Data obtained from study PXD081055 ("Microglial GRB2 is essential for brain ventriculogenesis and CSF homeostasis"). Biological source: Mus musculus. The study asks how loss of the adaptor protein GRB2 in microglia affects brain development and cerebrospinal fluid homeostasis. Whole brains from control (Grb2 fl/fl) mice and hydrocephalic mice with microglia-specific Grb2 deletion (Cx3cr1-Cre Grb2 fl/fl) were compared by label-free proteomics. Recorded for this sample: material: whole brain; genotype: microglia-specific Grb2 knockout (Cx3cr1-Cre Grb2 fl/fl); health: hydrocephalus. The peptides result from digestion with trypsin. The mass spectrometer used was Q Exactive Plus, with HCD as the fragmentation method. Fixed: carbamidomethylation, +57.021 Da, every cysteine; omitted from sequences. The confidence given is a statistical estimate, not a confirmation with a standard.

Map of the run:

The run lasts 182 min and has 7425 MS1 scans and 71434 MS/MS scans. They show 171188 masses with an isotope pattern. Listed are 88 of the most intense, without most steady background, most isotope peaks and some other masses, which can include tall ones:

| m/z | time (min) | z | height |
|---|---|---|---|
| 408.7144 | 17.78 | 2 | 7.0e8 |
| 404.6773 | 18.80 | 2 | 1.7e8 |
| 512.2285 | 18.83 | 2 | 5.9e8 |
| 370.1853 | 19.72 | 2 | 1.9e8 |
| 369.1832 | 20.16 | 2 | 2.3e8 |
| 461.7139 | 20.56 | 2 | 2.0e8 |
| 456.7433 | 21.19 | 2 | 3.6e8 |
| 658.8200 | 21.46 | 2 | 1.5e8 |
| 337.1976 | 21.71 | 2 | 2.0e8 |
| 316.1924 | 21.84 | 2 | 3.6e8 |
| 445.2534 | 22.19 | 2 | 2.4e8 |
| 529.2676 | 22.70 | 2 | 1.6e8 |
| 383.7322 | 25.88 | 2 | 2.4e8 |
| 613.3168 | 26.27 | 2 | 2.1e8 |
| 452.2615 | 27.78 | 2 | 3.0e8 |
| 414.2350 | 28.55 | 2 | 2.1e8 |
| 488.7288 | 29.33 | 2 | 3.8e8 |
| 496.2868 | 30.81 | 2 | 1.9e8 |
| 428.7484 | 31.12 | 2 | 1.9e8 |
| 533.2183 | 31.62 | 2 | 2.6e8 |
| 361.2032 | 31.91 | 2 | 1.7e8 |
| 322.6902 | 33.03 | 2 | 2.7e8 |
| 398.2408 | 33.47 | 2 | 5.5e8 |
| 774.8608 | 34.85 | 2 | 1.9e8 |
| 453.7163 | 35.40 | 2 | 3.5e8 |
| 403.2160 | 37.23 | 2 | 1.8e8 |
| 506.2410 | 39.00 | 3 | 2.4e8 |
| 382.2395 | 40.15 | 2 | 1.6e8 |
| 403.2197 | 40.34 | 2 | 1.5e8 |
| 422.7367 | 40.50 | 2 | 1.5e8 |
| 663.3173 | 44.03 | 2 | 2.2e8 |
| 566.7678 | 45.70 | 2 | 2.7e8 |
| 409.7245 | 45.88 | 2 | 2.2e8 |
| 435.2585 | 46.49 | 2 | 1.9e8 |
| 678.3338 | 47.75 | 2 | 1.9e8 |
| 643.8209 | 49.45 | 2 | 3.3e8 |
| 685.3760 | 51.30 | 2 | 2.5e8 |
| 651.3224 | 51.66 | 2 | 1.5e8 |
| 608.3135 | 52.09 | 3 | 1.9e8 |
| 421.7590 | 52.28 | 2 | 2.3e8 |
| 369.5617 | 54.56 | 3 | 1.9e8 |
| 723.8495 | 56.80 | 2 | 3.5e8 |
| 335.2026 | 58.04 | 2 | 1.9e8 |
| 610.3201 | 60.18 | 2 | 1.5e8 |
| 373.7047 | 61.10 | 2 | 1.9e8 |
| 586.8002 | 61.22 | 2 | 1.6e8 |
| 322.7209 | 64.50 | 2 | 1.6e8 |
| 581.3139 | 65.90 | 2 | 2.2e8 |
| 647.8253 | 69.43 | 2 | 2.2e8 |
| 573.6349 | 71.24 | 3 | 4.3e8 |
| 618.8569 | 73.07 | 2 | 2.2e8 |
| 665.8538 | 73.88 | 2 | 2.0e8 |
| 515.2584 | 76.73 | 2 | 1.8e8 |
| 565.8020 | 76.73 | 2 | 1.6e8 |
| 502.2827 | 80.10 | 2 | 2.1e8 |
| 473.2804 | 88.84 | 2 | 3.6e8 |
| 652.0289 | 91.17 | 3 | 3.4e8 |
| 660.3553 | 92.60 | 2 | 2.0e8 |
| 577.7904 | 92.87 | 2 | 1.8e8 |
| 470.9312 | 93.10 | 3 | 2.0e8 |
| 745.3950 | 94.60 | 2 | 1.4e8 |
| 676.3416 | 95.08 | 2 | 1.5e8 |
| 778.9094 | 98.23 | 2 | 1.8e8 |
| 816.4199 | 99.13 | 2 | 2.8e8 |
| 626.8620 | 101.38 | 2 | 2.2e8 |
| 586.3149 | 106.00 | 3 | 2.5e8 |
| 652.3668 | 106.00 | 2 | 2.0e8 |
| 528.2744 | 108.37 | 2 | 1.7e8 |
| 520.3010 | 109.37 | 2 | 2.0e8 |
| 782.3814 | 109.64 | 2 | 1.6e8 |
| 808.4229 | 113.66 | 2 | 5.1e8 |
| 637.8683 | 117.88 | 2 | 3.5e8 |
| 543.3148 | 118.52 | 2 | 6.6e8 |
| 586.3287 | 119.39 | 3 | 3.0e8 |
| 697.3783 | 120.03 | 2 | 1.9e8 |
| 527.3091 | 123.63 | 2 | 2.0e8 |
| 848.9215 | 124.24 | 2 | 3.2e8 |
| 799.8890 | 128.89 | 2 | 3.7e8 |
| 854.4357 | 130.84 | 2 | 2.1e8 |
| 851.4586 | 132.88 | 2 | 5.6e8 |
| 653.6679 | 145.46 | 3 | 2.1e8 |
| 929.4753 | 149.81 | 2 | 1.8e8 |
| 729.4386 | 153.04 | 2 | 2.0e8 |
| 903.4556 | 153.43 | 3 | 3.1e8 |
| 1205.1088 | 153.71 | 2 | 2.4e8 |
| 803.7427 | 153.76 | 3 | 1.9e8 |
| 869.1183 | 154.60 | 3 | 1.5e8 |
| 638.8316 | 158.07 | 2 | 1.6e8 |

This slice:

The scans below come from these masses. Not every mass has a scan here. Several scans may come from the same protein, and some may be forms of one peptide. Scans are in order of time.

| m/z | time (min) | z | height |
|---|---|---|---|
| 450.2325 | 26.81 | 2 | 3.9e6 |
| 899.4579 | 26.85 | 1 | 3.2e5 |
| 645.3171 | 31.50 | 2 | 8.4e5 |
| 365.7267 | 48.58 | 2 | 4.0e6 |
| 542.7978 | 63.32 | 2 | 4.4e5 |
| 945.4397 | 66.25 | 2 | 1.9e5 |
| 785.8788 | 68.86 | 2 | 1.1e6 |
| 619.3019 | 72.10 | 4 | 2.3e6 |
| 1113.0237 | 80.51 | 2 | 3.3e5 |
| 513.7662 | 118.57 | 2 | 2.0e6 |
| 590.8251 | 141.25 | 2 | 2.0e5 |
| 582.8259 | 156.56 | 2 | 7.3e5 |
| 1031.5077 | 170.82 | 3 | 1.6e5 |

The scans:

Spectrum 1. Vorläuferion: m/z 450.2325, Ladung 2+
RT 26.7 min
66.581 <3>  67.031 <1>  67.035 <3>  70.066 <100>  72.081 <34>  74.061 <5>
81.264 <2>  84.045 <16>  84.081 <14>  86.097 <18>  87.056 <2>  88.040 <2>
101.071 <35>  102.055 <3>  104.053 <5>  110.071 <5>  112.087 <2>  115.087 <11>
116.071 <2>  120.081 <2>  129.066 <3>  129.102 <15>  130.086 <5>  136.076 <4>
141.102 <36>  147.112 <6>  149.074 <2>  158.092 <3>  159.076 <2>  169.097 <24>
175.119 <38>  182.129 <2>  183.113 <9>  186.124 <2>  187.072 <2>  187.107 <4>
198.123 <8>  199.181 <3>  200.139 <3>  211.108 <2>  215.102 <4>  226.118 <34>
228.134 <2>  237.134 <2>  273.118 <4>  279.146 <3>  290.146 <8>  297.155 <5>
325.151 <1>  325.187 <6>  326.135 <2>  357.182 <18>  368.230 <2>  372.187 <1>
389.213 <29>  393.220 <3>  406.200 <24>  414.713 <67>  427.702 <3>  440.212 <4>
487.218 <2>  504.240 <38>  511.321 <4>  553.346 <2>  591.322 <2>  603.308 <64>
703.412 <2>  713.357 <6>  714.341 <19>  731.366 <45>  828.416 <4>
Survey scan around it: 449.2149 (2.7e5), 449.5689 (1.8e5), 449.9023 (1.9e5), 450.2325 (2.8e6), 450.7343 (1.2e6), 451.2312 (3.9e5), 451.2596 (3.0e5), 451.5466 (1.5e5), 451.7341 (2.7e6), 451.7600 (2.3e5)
Labelled peaks: imm. P (70.066) | y7 2+ (414.713) | y5 (603.308) | y6 (731.366) | y4 (504.240) | y1 (175.119) | a2 (141.102) | imm. Q (101.071) | imm. V (72.081) | internal PQ (226.118) | y3 (389.213) | y7-NH3 2+ (406.200) | b2 (169.097) | y6-NH3 (714.341) | y6-H2O 2+ (357.182) | imm. Q-NH3 (84.045) | internal PQ-CO (198.123) | y2 (290.146) | y6-H2O (713.357) | internal PQV (325.187) | b3 (297.155) | internal VD (215.102) | y7 (828.416) | internal VD-CO (187.107) | y2-NH3 (273.118) | internal PQVD (440.212) | y1-NH3 (158.092) | internal QV-CO (200.139) | b3-H2O (279.146) | imm. D (88.040) | imm. R-NH3 (112.087) | y4-NH3 (487.218) | internal QV (228.134) | y3-NH3 (372.187)
Best hit: APQVDVDR (prob. 0.99)

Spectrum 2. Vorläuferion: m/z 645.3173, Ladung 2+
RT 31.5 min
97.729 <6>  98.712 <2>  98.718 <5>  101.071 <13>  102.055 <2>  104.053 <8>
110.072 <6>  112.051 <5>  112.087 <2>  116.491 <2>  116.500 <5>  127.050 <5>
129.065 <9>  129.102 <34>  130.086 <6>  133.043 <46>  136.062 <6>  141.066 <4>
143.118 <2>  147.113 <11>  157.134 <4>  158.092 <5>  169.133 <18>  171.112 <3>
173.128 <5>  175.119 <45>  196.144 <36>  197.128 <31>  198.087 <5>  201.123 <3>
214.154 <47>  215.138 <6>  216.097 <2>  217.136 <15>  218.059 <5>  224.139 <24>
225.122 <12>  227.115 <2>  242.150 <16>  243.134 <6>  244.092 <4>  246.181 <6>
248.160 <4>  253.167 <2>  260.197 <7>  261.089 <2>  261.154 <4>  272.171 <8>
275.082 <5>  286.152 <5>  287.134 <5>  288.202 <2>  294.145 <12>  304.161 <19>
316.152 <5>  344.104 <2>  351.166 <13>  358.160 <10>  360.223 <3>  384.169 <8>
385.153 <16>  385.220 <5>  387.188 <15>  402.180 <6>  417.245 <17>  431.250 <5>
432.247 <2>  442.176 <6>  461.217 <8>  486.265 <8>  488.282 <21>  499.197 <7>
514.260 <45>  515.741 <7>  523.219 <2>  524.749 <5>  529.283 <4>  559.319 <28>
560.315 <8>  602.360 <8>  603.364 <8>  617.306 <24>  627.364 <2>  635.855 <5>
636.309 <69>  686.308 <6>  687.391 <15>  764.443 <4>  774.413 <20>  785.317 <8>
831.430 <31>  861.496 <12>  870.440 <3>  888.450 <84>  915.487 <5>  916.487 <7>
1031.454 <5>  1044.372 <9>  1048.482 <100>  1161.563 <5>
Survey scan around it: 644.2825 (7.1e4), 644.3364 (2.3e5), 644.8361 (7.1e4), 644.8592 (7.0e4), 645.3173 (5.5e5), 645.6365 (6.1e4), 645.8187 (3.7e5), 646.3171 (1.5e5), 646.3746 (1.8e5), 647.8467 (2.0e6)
Labelled peaks: y10 (1048.482) | y9 (888.450) | precursor-H2O 2+ (636.309) | a2 (214.154) | imm. C(cam) (133.043) | y1 (175.119) | y8 (831.430) | y5 (559.319) | b2-H2O (224.139) | y4 (488.282) | y7 (774.413) | y2 (304.161) | y3 (417.245) | b3-NH3 (385.153) | b2 (242.150) | a1 (101.071) | b2-NH3 (225.122) | b8-NH3 (785.317) | b3-H2O (384.169) | b5-NH3 (499.197) | y10-H2O 2+ (515.741) | internal IE-CO (215.138) | b4-NH3 (442.176) | internal IE (243.134) | b3 (402.180) | y2-H2O (286.152) | y2-NH3 (287.134) | y10-NH3 (1031.454) | internal CG (218.059) | y10 2+ (524.749) | y11 (1161.563) | internal CGG (275.082) | internal SQ-H2O (198.087) | y1-NH3 (158.092) | y9-H2O (870.440) | imm. R-NH3 (112.087) | imm. E (102.055) | internal SQ (216.097)
Best hit: QLCGGSQAAIER (prob. 0.99)

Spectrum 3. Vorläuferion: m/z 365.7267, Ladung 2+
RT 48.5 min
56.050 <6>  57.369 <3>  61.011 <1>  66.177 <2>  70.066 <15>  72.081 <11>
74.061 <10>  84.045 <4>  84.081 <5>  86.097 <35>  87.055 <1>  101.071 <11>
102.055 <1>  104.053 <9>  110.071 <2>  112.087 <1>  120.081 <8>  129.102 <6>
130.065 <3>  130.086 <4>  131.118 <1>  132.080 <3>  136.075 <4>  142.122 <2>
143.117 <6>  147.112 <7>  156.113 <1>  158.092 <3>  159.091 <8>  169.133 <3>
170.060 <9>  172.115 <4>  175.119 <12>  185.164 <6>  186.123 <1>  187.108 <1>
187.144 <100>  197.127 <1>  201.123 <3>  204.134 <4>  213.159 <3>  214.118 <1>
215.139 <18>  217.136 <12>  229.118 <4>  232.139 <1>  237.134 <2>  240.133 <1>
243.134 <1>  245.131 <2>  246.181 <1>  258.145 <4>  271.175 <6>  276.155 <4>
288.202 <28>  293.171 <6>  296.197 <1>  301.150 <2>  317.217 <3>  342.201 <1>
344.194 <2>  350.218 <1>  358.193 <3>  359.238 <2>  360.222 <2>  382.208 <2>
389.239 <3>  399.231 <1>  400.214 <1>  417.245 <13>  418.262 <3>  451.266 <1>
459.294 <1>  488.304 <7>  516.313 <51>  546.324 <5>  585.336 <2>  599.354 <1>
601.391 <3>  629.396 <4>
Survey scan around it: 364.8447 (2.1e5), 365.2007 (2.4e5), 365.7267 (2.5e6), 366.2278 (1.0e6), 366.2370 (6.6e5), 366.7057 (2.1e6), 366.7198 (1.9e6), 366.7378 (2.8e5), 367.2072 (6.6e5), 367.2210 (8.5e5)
Labelled peaks: a2 (187.144) | y6 (516.313) | imm. L/I (86.097) | b2 (215.139) | y5 (417.245) | imm. V (72.081) | a1 (74.061) | y1 (147.112) | y1-H2O (129.102) | internal LV-CO (185.164) | imm. K-NH3 (84.081) | y1-NH3 (130.086) | y3-NH3 (258.145) | y7 (629.396) | internal LV (213.159) | y2-NH3 (201.123) | y5-NH3 (400.214) | b2-H2O (197.127) | b3-H2O (296.197)
Best hit: TLVAAGAK (prob. 0.60)

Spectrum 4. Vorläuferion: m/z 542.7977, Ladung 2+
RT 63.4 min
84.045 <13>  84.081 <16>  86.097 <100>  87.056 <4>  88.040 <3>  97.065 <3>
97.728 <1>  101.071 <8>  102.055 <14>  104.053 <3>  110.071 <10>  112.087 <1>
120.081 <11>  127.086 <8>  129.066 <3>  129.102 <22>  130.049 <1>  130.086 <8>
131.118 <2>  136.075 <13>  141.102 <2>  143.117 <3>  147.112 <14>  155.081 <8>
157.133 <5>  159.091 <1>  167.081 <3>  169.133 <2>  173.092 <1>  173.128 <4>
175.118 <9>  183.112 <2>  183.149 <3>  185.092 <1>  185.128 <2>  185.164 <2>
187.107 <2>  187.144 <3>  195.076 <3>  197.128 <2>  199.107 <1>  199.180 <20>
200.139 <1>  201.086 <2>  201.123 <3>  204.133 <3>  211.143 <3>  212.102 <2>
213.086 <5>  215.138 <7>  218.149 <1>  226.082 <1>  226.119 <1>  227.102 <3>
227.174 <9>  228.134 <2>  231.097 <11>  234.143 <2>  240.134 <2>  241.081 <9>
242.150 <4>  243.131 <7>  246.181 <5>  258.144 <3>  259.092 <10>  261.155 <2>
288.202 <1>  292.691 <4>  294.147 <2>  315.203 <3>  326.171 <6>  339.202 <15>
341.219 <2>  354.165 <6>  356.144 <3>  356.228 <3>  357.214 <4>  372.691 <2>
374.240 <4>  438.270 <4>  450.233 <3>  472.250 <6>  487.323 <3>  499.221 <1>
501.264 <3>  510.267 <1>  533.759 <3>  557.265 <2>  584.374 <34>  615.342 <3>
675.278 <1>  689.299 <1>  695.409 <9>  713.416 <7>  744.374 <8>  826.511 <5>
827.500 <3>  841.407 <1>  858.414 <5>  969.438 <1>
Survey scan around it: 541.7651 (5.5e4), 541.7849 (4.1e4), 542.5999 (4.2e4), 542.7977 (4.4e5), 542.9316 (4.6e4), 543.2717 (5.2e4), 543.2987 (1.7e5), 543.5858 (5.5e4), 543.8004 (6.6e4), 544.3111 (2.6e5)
Labelled peaks: imm. L/I (86.097) | y5 (584.374) | y1-H2O (129.102) | imm. K-NH3 (84.081) | internal PLQ (339.202) | y1 (147.112) | a1 (102.055) | imm. E-H2O (84.045) | a2 (231.097) | b2 (259.092) | y6-H2O (695.409) | b2-H2O (241.081) | imm. Q (101.071) | y1-NH3 (130.086) | internal EI-CO (215.138) | y6 (713.416) | internal EI (243.131) | b3-H2O (354.165) | y2 (246.181) | y3 (374.240) | internal LQ (242.150) | internal PLQV (438.270) | y5 2+ (292.691) | y6 2+ (357.214) | internal PL-CO (183.149) | internal EP (227.102) | y3-H2O (356.228) | internal PL (211.143) | y4 (487.323) | internal QV (228.134) | internal LQV (341.219) | internal QV-CO (200.139) | internal EP-CO (199.107)
Best hit: EEIEPLQVK (prob. 0.99)

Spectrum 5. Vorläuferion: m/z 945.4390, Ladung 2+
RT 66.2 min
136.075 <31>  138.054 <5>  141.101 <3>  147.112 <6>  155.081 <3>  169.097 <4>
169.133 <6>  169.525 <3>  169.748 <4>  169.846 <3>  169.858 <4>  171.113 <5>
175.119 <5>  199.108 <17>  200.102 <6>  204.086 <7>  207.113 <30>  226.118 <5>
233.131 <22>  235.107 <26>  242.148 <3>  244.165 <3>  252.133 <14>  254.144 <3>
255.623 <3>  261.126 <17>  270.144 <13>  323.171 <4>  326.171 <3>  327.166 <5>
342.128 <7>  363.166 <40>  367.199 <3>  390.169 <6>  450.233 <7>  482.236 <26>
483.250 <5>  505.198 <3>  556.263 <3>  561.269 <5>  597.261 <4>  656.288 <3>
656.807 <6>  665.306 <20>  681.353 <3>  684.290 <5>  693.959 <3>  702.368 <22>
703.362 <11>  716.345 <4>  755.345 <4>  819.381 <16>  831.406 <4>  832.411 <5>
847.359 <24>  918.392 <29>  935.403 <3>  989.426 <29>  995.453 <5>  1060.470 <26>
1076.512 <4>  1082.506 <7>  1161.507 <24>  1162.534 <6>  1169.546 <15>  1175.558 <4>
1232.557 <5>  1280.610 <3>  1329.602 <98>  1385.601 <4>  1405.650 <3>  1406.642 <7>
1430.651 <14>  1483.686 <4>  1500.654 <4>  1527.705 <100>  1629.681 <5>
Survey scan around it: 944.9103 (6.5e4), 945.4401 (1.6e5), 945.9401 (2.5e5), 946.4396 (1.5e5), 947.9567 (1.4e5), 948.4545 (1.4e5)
Labelled peaks: y15 (1527.705) | y13 (1329.602) | b3 (363.166) | imm. Y (136.075) | a2 (207.113) | y9 (989.426) | y8 (918.392) | y10 (1060.470) | b2 (235.107) | y4 (482.236) | y7 (847.359) | y11 (1161.507) | y13 2+ (665.306) | internal PT (199.108) | y16-H2O 2+ (819.381) | y14 (1430.651) | internal TPA-H2O (252.133) | internal TPA (270.144) | internal AQ (200.102) | y1 (175.119) | y12 (1232.557) | y6 (684.290) | internal QP (226.118) | internal PT-CO (171.113) | b5 (561.269) | internal QPT (327.166) | y15-H2O 2+ (755.345) | y5 (597.261) | internal PA (169.097) | internal PTPA (367.199) | internal PA-CO (141.101)
Best hit: YAQPTPATAAAYSDSYGR (prob. 0.99)

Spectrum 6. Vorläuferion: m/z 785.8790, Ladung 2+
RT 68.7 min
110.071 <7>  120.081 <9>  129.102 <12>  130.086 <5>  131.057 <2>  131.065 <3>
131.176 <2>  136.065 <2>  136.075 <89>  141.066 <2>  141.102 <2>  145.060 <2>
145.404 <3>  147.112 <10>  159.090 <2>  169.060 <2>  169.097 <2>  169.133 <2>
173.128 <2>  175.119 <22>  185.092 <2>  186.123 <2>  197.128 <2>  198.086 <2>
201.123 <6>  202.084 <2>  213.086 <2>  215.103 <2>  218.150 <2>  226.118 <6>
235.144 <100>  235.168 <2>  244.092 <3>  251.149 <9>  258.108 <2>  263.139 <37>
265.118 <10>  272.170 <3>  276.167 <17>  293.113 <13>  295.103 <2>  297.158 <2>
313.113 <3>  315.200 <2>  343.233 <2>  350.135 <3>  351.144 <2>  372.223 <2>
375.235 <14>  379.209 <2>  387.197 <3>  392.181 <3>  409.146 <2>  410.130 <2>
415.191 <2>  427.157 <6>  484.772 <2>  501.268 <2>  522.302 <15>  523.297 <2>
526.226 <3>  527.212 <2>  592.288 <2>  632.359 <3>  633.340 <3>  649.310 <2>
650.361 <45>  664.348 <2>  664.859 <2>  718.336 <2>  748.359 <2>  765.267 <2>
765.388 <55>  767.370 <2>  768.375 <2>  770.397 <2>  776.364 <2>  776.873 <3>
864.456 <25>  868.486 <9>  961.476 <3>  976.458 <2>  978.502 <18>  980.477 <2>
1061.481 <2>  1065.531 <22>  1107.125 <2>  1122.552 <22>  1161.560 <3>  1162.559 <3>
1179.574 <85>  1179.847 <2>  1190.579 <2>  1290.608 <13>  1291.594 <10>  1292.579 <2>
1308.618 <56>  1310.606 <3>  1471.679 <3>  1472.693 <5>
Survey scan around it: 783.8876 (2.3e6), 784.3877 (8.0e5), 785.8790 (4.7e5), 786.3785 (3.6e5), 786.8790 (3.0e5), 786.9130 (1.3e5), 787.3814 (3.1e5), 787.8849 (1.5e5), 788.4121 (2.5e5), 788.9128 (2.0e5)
Labelled peaks: a2 (235.144) | imm. Y (136.075) | y11 (1179.574) | y12 (1308.618) | y6 (765.388) | y5 (650.361) | b2 (263.139) | y7 (864.456) | y1 (175.119) | y9 (1065.531) | y10 (1122.552) | y8 (978.502) | y2 (276.167) | y4 (522.302) | y3 (375.235) | y12-H2O (1290.608) | internal YE (293.113) | internal YE-CO (265.118) | y12-NH3 (1291.594) | imm. F (120.081) | internal VT (201.123) | internal YEG (350.135) | precursor-H2O 2+ (776.873) | y11-H2O isotope (1162.559) | b3 (392.181) | y13 (1471.679) | internal DQ (244.092) | y5-NH3 (633.340) | y8-NH3 (961.476) | y11-H2O (1161.560) | internal VT-CO (173.128) | internal SN (202.084) | y6-NH3 (748.359) | internal VD (215.103) | internal GS (145.060)
Best hit: VYEGGSNVDQFVTR (prob. 0.99)

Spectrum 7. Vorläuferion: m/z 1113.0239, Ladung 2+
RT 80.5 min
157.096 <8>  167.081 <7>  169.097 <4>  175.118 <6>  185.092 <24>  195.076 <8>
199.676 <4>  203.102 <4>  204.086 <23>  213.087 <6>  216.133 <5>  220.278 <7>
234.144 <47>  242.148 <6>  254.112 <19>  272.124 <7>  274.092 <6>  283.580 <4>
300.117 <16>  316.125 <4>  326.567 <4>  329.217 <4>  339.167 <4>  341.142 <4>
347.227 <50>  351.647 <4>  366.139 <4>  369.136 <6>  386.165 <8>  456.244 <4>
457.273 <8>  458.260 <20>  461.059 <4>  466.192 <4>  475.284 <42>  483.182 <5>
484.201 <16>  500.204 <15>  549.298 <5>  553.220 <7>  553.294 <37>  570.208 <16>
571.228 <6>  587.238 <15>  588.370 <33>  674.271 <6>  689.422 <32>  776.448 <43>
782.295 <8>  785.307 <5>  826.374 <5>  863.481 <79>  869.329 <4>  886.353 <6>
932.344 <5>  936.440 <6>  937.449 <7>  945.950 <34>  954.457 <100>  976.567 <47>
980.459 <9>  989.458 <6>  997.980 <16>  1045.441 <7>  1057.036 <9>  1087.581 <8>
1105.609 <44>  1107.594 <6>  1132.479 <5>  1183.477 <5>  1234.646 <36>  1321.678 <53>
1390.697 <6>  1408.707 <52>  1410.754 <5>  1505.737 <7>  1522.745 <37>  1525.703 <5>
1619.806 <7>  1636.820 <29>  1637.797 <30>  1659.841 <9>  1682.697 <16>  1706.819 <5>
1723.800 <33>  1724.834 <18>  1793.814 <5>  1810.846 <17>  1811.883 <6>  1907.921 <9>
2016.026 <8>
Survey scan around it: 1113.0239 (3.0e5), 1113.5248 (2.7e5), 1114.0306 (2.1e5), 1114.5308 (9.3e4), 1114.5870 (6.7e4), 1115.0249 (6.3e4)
Labelled peaks: y18 2+ (954.457) | y8 (863.481) | y12 (1321.678) | y13 (1408.707) | y3 (347.227) | y2 (234.144) | y9 (976.567) | y10 (1105.609) | y7 (776.448) | y4 (475.284) | y14 (1522.745) | y11 (1234.646) | y18-NH3 2+ (945.950) | y16 (1723.800) | y5 (588.370) | y6 (689.422) | y15 (1636.820) | internal SP (185.092) | y4-NH3 (458.260) | internal SPS-H2O (254.112) | y17 (1810.846) | b5-H2O (484.201) | y19 2+ (997.980) | b3-H2O (300.117) | internal PSSNNS (587.238) | internal PSSNN (500.204) | y18 (1907.921) | internal PSSN (386.165) | internal SP-CO (157.096) | y10-H2O (1087.581) | y4-H2O (457.273) | internal SPS (272.124) | internal SP-H2O (167.081) | y14-NH3 (1505.737) | y19-NH3 2+ (989.458) | internal LQ (242.148) | y13-H2O (1390.697) | b9-H2O (886.353) | b2-H2O (213.087) | b6-H2O (571.228) | y16-NH3 (1706.819) | y2-H2O (216.133) | y17-NH3 (1793.814) | a2 (203.102) | internal SNN (316.125) | y3-H2O (329.217)
Best hit: ETSPSSNNSSEELSSTLQLSK (prob. 0.99)

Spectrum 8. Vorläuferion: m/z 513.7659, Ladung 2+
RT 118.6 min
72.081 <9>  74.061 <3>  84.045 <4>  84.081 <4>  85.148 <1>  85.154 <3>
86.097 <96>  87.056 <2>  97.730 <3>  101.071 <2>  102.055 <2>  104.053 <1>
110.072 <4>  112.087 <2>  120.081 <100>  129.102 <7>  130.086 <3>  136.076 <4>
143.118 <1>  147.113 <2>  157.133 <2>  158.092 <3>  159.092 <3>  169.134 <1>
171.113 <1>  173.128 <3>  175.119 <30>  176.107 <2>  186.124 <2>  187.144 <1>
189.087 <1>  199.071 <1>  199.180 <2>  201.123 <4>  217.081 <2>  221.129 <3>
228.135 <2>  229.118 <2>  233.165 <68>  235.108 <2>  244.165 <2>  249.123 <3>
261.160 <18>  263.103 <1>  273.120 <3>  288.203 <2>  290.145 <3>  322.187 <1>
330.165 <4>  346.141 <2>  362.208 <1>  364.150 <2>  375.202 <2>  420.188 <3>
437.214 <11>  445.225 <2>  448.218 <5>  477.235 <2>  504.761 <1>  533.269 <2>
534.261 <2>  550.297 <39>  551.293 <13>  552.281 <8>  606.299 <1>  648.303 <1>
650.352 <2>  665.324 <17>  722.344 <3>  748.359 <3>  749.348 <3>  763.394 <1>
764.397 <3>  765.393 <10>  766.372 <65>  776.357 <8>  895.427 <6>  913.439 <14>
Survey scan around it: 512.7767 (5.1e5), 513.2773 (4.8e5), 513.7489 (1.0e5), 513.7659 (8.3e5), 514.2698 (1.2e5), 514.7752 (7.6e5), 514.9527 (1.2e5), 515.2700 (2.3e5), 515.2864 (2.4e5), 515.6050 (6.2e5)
Labelled peaks: imm. F (120.081) | imm. L/I (86.097) | a2 (233.165) | y6 (766.372) | y4 (550.297) | y1 (175.119) | b2 (261.160) | y5 (665.324) | y7 (913.439) | y3 (437.214) | y7-H2O (895.427) | y7-H2O 2+ (448.218) | internal DL-CO (201.123) | internal TDL (330.165) | y6-H2O (748.359) | y3-NH3 (420.188) | y2-NH3 (273.120) | y2 (290.145) | y1-NH3 (158.092) | internal FT-CO (221.129) | internal FT (249.123) | imm. T (74.061) | y6-NH3 (749.348) | internal TD (217.081) | internal DL (229.118) | y4-NH3 (533.269) | internal FD-CO (235.108) | internal FTD (364.150) | imm. R-NH3 (112.087) | internal FTD-H2O (346.141) | b4 (477.235) | internal TD-CO (189.087) | y5-NH3 (648.303) | b3 (362.208) | precursor-H2O 2+ (504.761) | internal TD-H2O (199.071) | internal FD (263.103)
Best hit: LFTDLFDR (prob. 0.99)

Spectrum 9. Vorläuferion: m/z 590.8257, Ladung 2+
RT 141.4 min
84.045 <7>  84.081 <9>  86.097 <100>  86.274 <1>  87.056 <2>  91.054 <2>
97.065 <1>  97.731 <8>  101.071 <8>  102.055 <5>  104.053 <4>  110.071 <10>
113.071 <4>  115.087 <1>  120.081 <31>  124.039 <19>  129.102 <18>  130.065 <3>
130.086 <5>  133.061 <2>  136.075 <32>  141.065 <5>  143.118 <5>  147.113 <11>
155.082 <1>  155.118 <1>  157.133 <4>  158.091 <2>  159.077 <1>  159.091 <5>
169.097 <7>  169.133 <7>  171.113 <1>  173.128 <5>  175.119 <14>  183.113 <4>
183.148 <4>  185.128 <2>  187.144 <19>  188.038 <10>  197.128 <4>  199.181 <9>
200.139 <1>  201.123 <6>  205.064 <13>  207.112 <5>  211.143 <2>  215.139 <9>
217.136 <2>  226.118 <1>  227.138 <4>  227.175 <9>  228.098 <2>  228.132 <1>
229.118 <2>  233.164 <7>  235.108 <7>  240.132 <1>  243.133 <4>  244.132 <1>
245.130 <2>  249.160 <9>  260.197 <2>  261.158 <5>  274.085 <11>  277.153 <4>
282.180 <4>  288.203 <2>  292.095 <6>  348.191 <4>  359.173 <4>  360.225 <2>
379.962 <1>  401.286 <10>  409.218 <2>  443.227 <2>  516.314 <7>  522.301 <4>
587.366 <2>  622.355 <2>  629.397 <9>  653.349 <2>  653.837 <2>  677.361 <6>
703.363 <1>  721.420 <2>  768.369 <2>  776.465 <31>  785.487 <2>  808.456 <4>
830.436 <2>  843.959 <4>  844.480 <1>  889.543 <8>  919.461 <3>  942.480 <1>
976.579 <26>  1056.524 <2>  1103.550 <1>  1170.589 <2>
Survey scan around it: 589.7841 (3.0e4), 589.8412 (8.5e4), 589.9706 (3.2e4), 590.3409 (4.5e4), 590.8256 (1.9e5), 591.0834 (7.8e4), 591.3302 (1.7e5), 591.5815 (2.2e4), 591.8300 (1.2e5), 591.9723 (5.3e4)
Labelled peaks: imm. L/I (86.097) | y6 (776.465) | imm. F (120.081) | y8 (976.579) | y1 (175.119) | b2 (205.064) | b3-H2O (274.085) | y3 (401.286) | y5 (629.397) | internal IL-CO (199.181) | internal IL (227.175) | y7 (889.543) | internal IF-CO (233.164) | y4 (516.314) | b3 (292.095) | internal SI (201.123) | internal SI-CO (173.128) | internal IF (261.158) | b2-CH4SO (141.065) | internal SIF (348.191) | imm. M (104.053) | internal SI-H2O (183.113) | y2 (288.203) | b3-CH4SO (228.098) | internal LD (229.118) | y1-NH3 (158.091)
Best hit: GM(+15.99)SIFLDILR (prob. 0.99)

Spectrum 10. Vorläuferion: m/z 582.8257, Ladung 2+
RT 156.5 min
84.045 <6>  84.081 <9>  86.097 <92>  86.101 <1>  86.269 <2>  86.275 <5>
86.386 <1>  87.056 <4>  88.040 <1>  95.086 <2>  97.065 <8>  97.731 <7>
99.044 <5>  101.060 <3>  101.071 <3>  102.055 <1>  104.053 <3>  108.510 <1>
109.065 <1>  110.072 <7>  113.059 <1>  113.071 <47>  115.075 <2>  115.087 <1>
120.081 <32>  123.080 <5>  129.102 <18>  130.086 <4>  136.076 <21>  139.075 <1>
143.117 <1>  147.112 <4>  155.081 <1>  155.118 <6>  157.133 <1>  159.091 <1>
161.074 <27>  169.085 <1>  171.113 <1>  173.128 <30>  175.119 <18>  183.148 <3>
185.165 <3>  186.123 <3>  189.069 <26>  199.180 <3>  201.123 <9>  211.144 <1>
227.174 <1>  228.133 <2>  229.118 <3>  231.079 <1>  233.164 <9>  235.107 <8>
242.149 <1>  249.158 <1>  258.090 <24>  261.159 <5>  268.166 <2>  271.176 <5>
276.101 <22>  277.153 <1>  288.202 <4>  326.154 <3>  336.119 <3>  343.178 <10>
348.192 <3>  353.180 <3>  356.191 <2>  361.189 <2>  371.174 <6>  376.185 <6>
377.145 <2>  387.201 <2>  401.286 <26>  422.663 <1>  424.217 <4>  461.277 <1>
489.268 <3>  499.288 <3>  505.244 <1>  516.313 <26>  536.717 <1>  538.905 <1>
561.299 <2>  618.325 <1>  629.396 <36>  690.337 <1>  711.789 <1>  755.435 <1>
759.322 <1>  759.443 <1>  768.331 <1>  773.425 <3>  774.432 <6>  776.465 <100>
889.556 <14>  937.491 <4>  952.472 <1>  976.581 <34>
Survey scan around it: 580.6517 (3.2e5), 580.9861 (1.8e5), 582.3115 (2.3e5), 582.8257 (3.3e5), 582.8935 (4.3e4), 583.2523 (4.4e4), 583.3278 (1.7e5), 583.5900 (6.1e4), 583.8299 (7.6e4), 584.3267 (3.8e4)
Against scan 9, this peptide measures about 16.00 Da lighter. Recurring here: that scan's y1, y2, y3, y4, y5, y6, y7 and y8. Shifted by that mass: scan 9's b2 to 189.069, b3 to 276.101.
Labelled peaks: y6 (776.465) | imm. L/I (86.097) | y5 (629.396) | y8 (976.581) | imm. F (120.081) | internal SI-CO (173.128) | a2 (161.074) | y3 (401.286) | b2 (189.069) | y4 (516.313) | b3-H2O (258.090) | b3 (276.101) | y1 (175.119) | y7 (889.556) | internal SI (201.123) | internal IF-CO (233.164) | internal FLD (376.185) | b4-H2O (371.174) | y2-NH3 (271.176) | internal IF (261.159) | y2 (288.202) | internal IL-CO (199.180) | imm. M (104.053) | internal SIF (348.192) | y4-NH3 (499.288) | internal LD (229.118) | internal IFLD (489.268) | internal SIFL (461.277) | imm. D (88.040) | internal IL (227.174) | y6-NH3 (759.443)
Best hit: GMSIFLDILR (prob. 0.99)

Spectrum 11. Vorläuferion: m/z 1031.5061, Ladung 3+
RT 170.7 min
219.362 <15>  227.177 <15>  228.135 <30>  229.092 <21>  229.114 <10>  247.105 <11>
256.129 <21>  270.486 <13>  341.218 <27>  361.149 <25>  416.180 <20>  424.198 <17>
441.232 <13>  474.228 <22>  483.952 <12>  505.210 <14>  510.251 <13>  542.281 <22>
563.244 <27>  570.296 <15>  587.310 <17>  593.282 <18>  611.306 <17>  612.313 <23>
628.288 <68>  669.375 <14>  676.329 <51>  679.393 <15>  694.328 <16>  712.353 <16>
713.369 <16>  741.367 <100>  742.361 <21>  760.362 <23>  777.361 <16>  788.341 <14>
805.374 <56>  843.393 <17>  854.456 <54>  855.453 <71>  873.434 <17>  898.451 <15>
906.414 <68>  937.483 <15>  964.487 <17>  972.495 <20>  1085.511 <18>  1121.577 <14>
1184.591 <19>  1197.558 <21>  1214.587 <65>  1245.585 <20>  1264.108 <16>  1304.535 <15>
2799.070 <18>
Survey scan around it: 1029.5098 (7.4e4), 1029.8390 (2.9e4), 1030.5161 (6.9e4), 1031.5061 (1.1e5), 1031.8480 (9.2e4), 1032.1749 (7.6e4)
Labelled peaks: internal PASWWI (741.367) | b8 (906.414) | internal PASWW (628.288) | y10 (1214.587) | b7 (805.374) | b6 (676.329) | internal ILN (341.218) | b5 (563.244) | y3 (361.149) | y4 (474.228) | internal PAS (256.129) | y2-H2O (229.092) | y10-NH3 (1197.558) | b4 (416.180) | b11 (1245.585) | y5 (587.310) | y5-NH3 (570.296) | b7-NH3 (788.341) | internal LETP (441.232) | y2 (247.105)
Best hit: SNVDFLETPELTSTMLVPASWWILNNN at M+1 (prob. 0.90)

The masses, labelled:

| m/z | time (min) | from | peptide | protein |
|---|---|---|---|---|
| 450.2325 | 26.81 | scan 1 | APQVDVDR | Gars1 |
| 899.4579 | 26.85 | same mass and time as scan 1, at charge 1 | APQVDVDR | Gars1 |
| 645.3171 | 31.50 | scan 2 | QLCGGSQAAIER | Ranbp9 |
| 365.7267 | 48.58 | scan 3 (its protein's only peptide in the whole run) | TLVAAGAK (uncertain) | Wdr76, if the peptide is right (rests on one peptide) |
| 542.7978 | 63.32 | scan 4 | EEIEPLQVK | Dst |
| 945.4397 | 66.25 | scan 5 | YAQPTPATAAAYSDSYGR | Rbfox1 |
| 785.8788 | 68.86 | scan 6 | VYEGGSNVDQFVTR | Necab2 |
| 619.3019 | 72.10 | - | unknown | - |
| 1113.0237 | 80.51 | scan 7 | ETSPSSNNSSEELSSTLQLSK | Necab1 |
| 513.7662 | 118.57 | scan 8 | LFTDLFDR | Csnk1g3 (or a close relative) |
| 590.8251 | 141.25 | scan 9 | GM(+15.99)SIFLDILR | Necab1 |
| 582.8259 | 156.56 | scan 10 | GMSIFLDILR | Necab1 |
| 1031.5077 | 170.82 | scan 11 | SNVDFLETPELTSTMLVPASWWILNNN at M+1 | Necab1 |

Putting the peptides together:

- Scans 7, 9, 10 and 11: 3 peptides of N-terminal EF-hand calcium-binding protein 1 (Necab1, Q8BG18). These scans cover residues 6-36 and 326-352 of its 352 residues.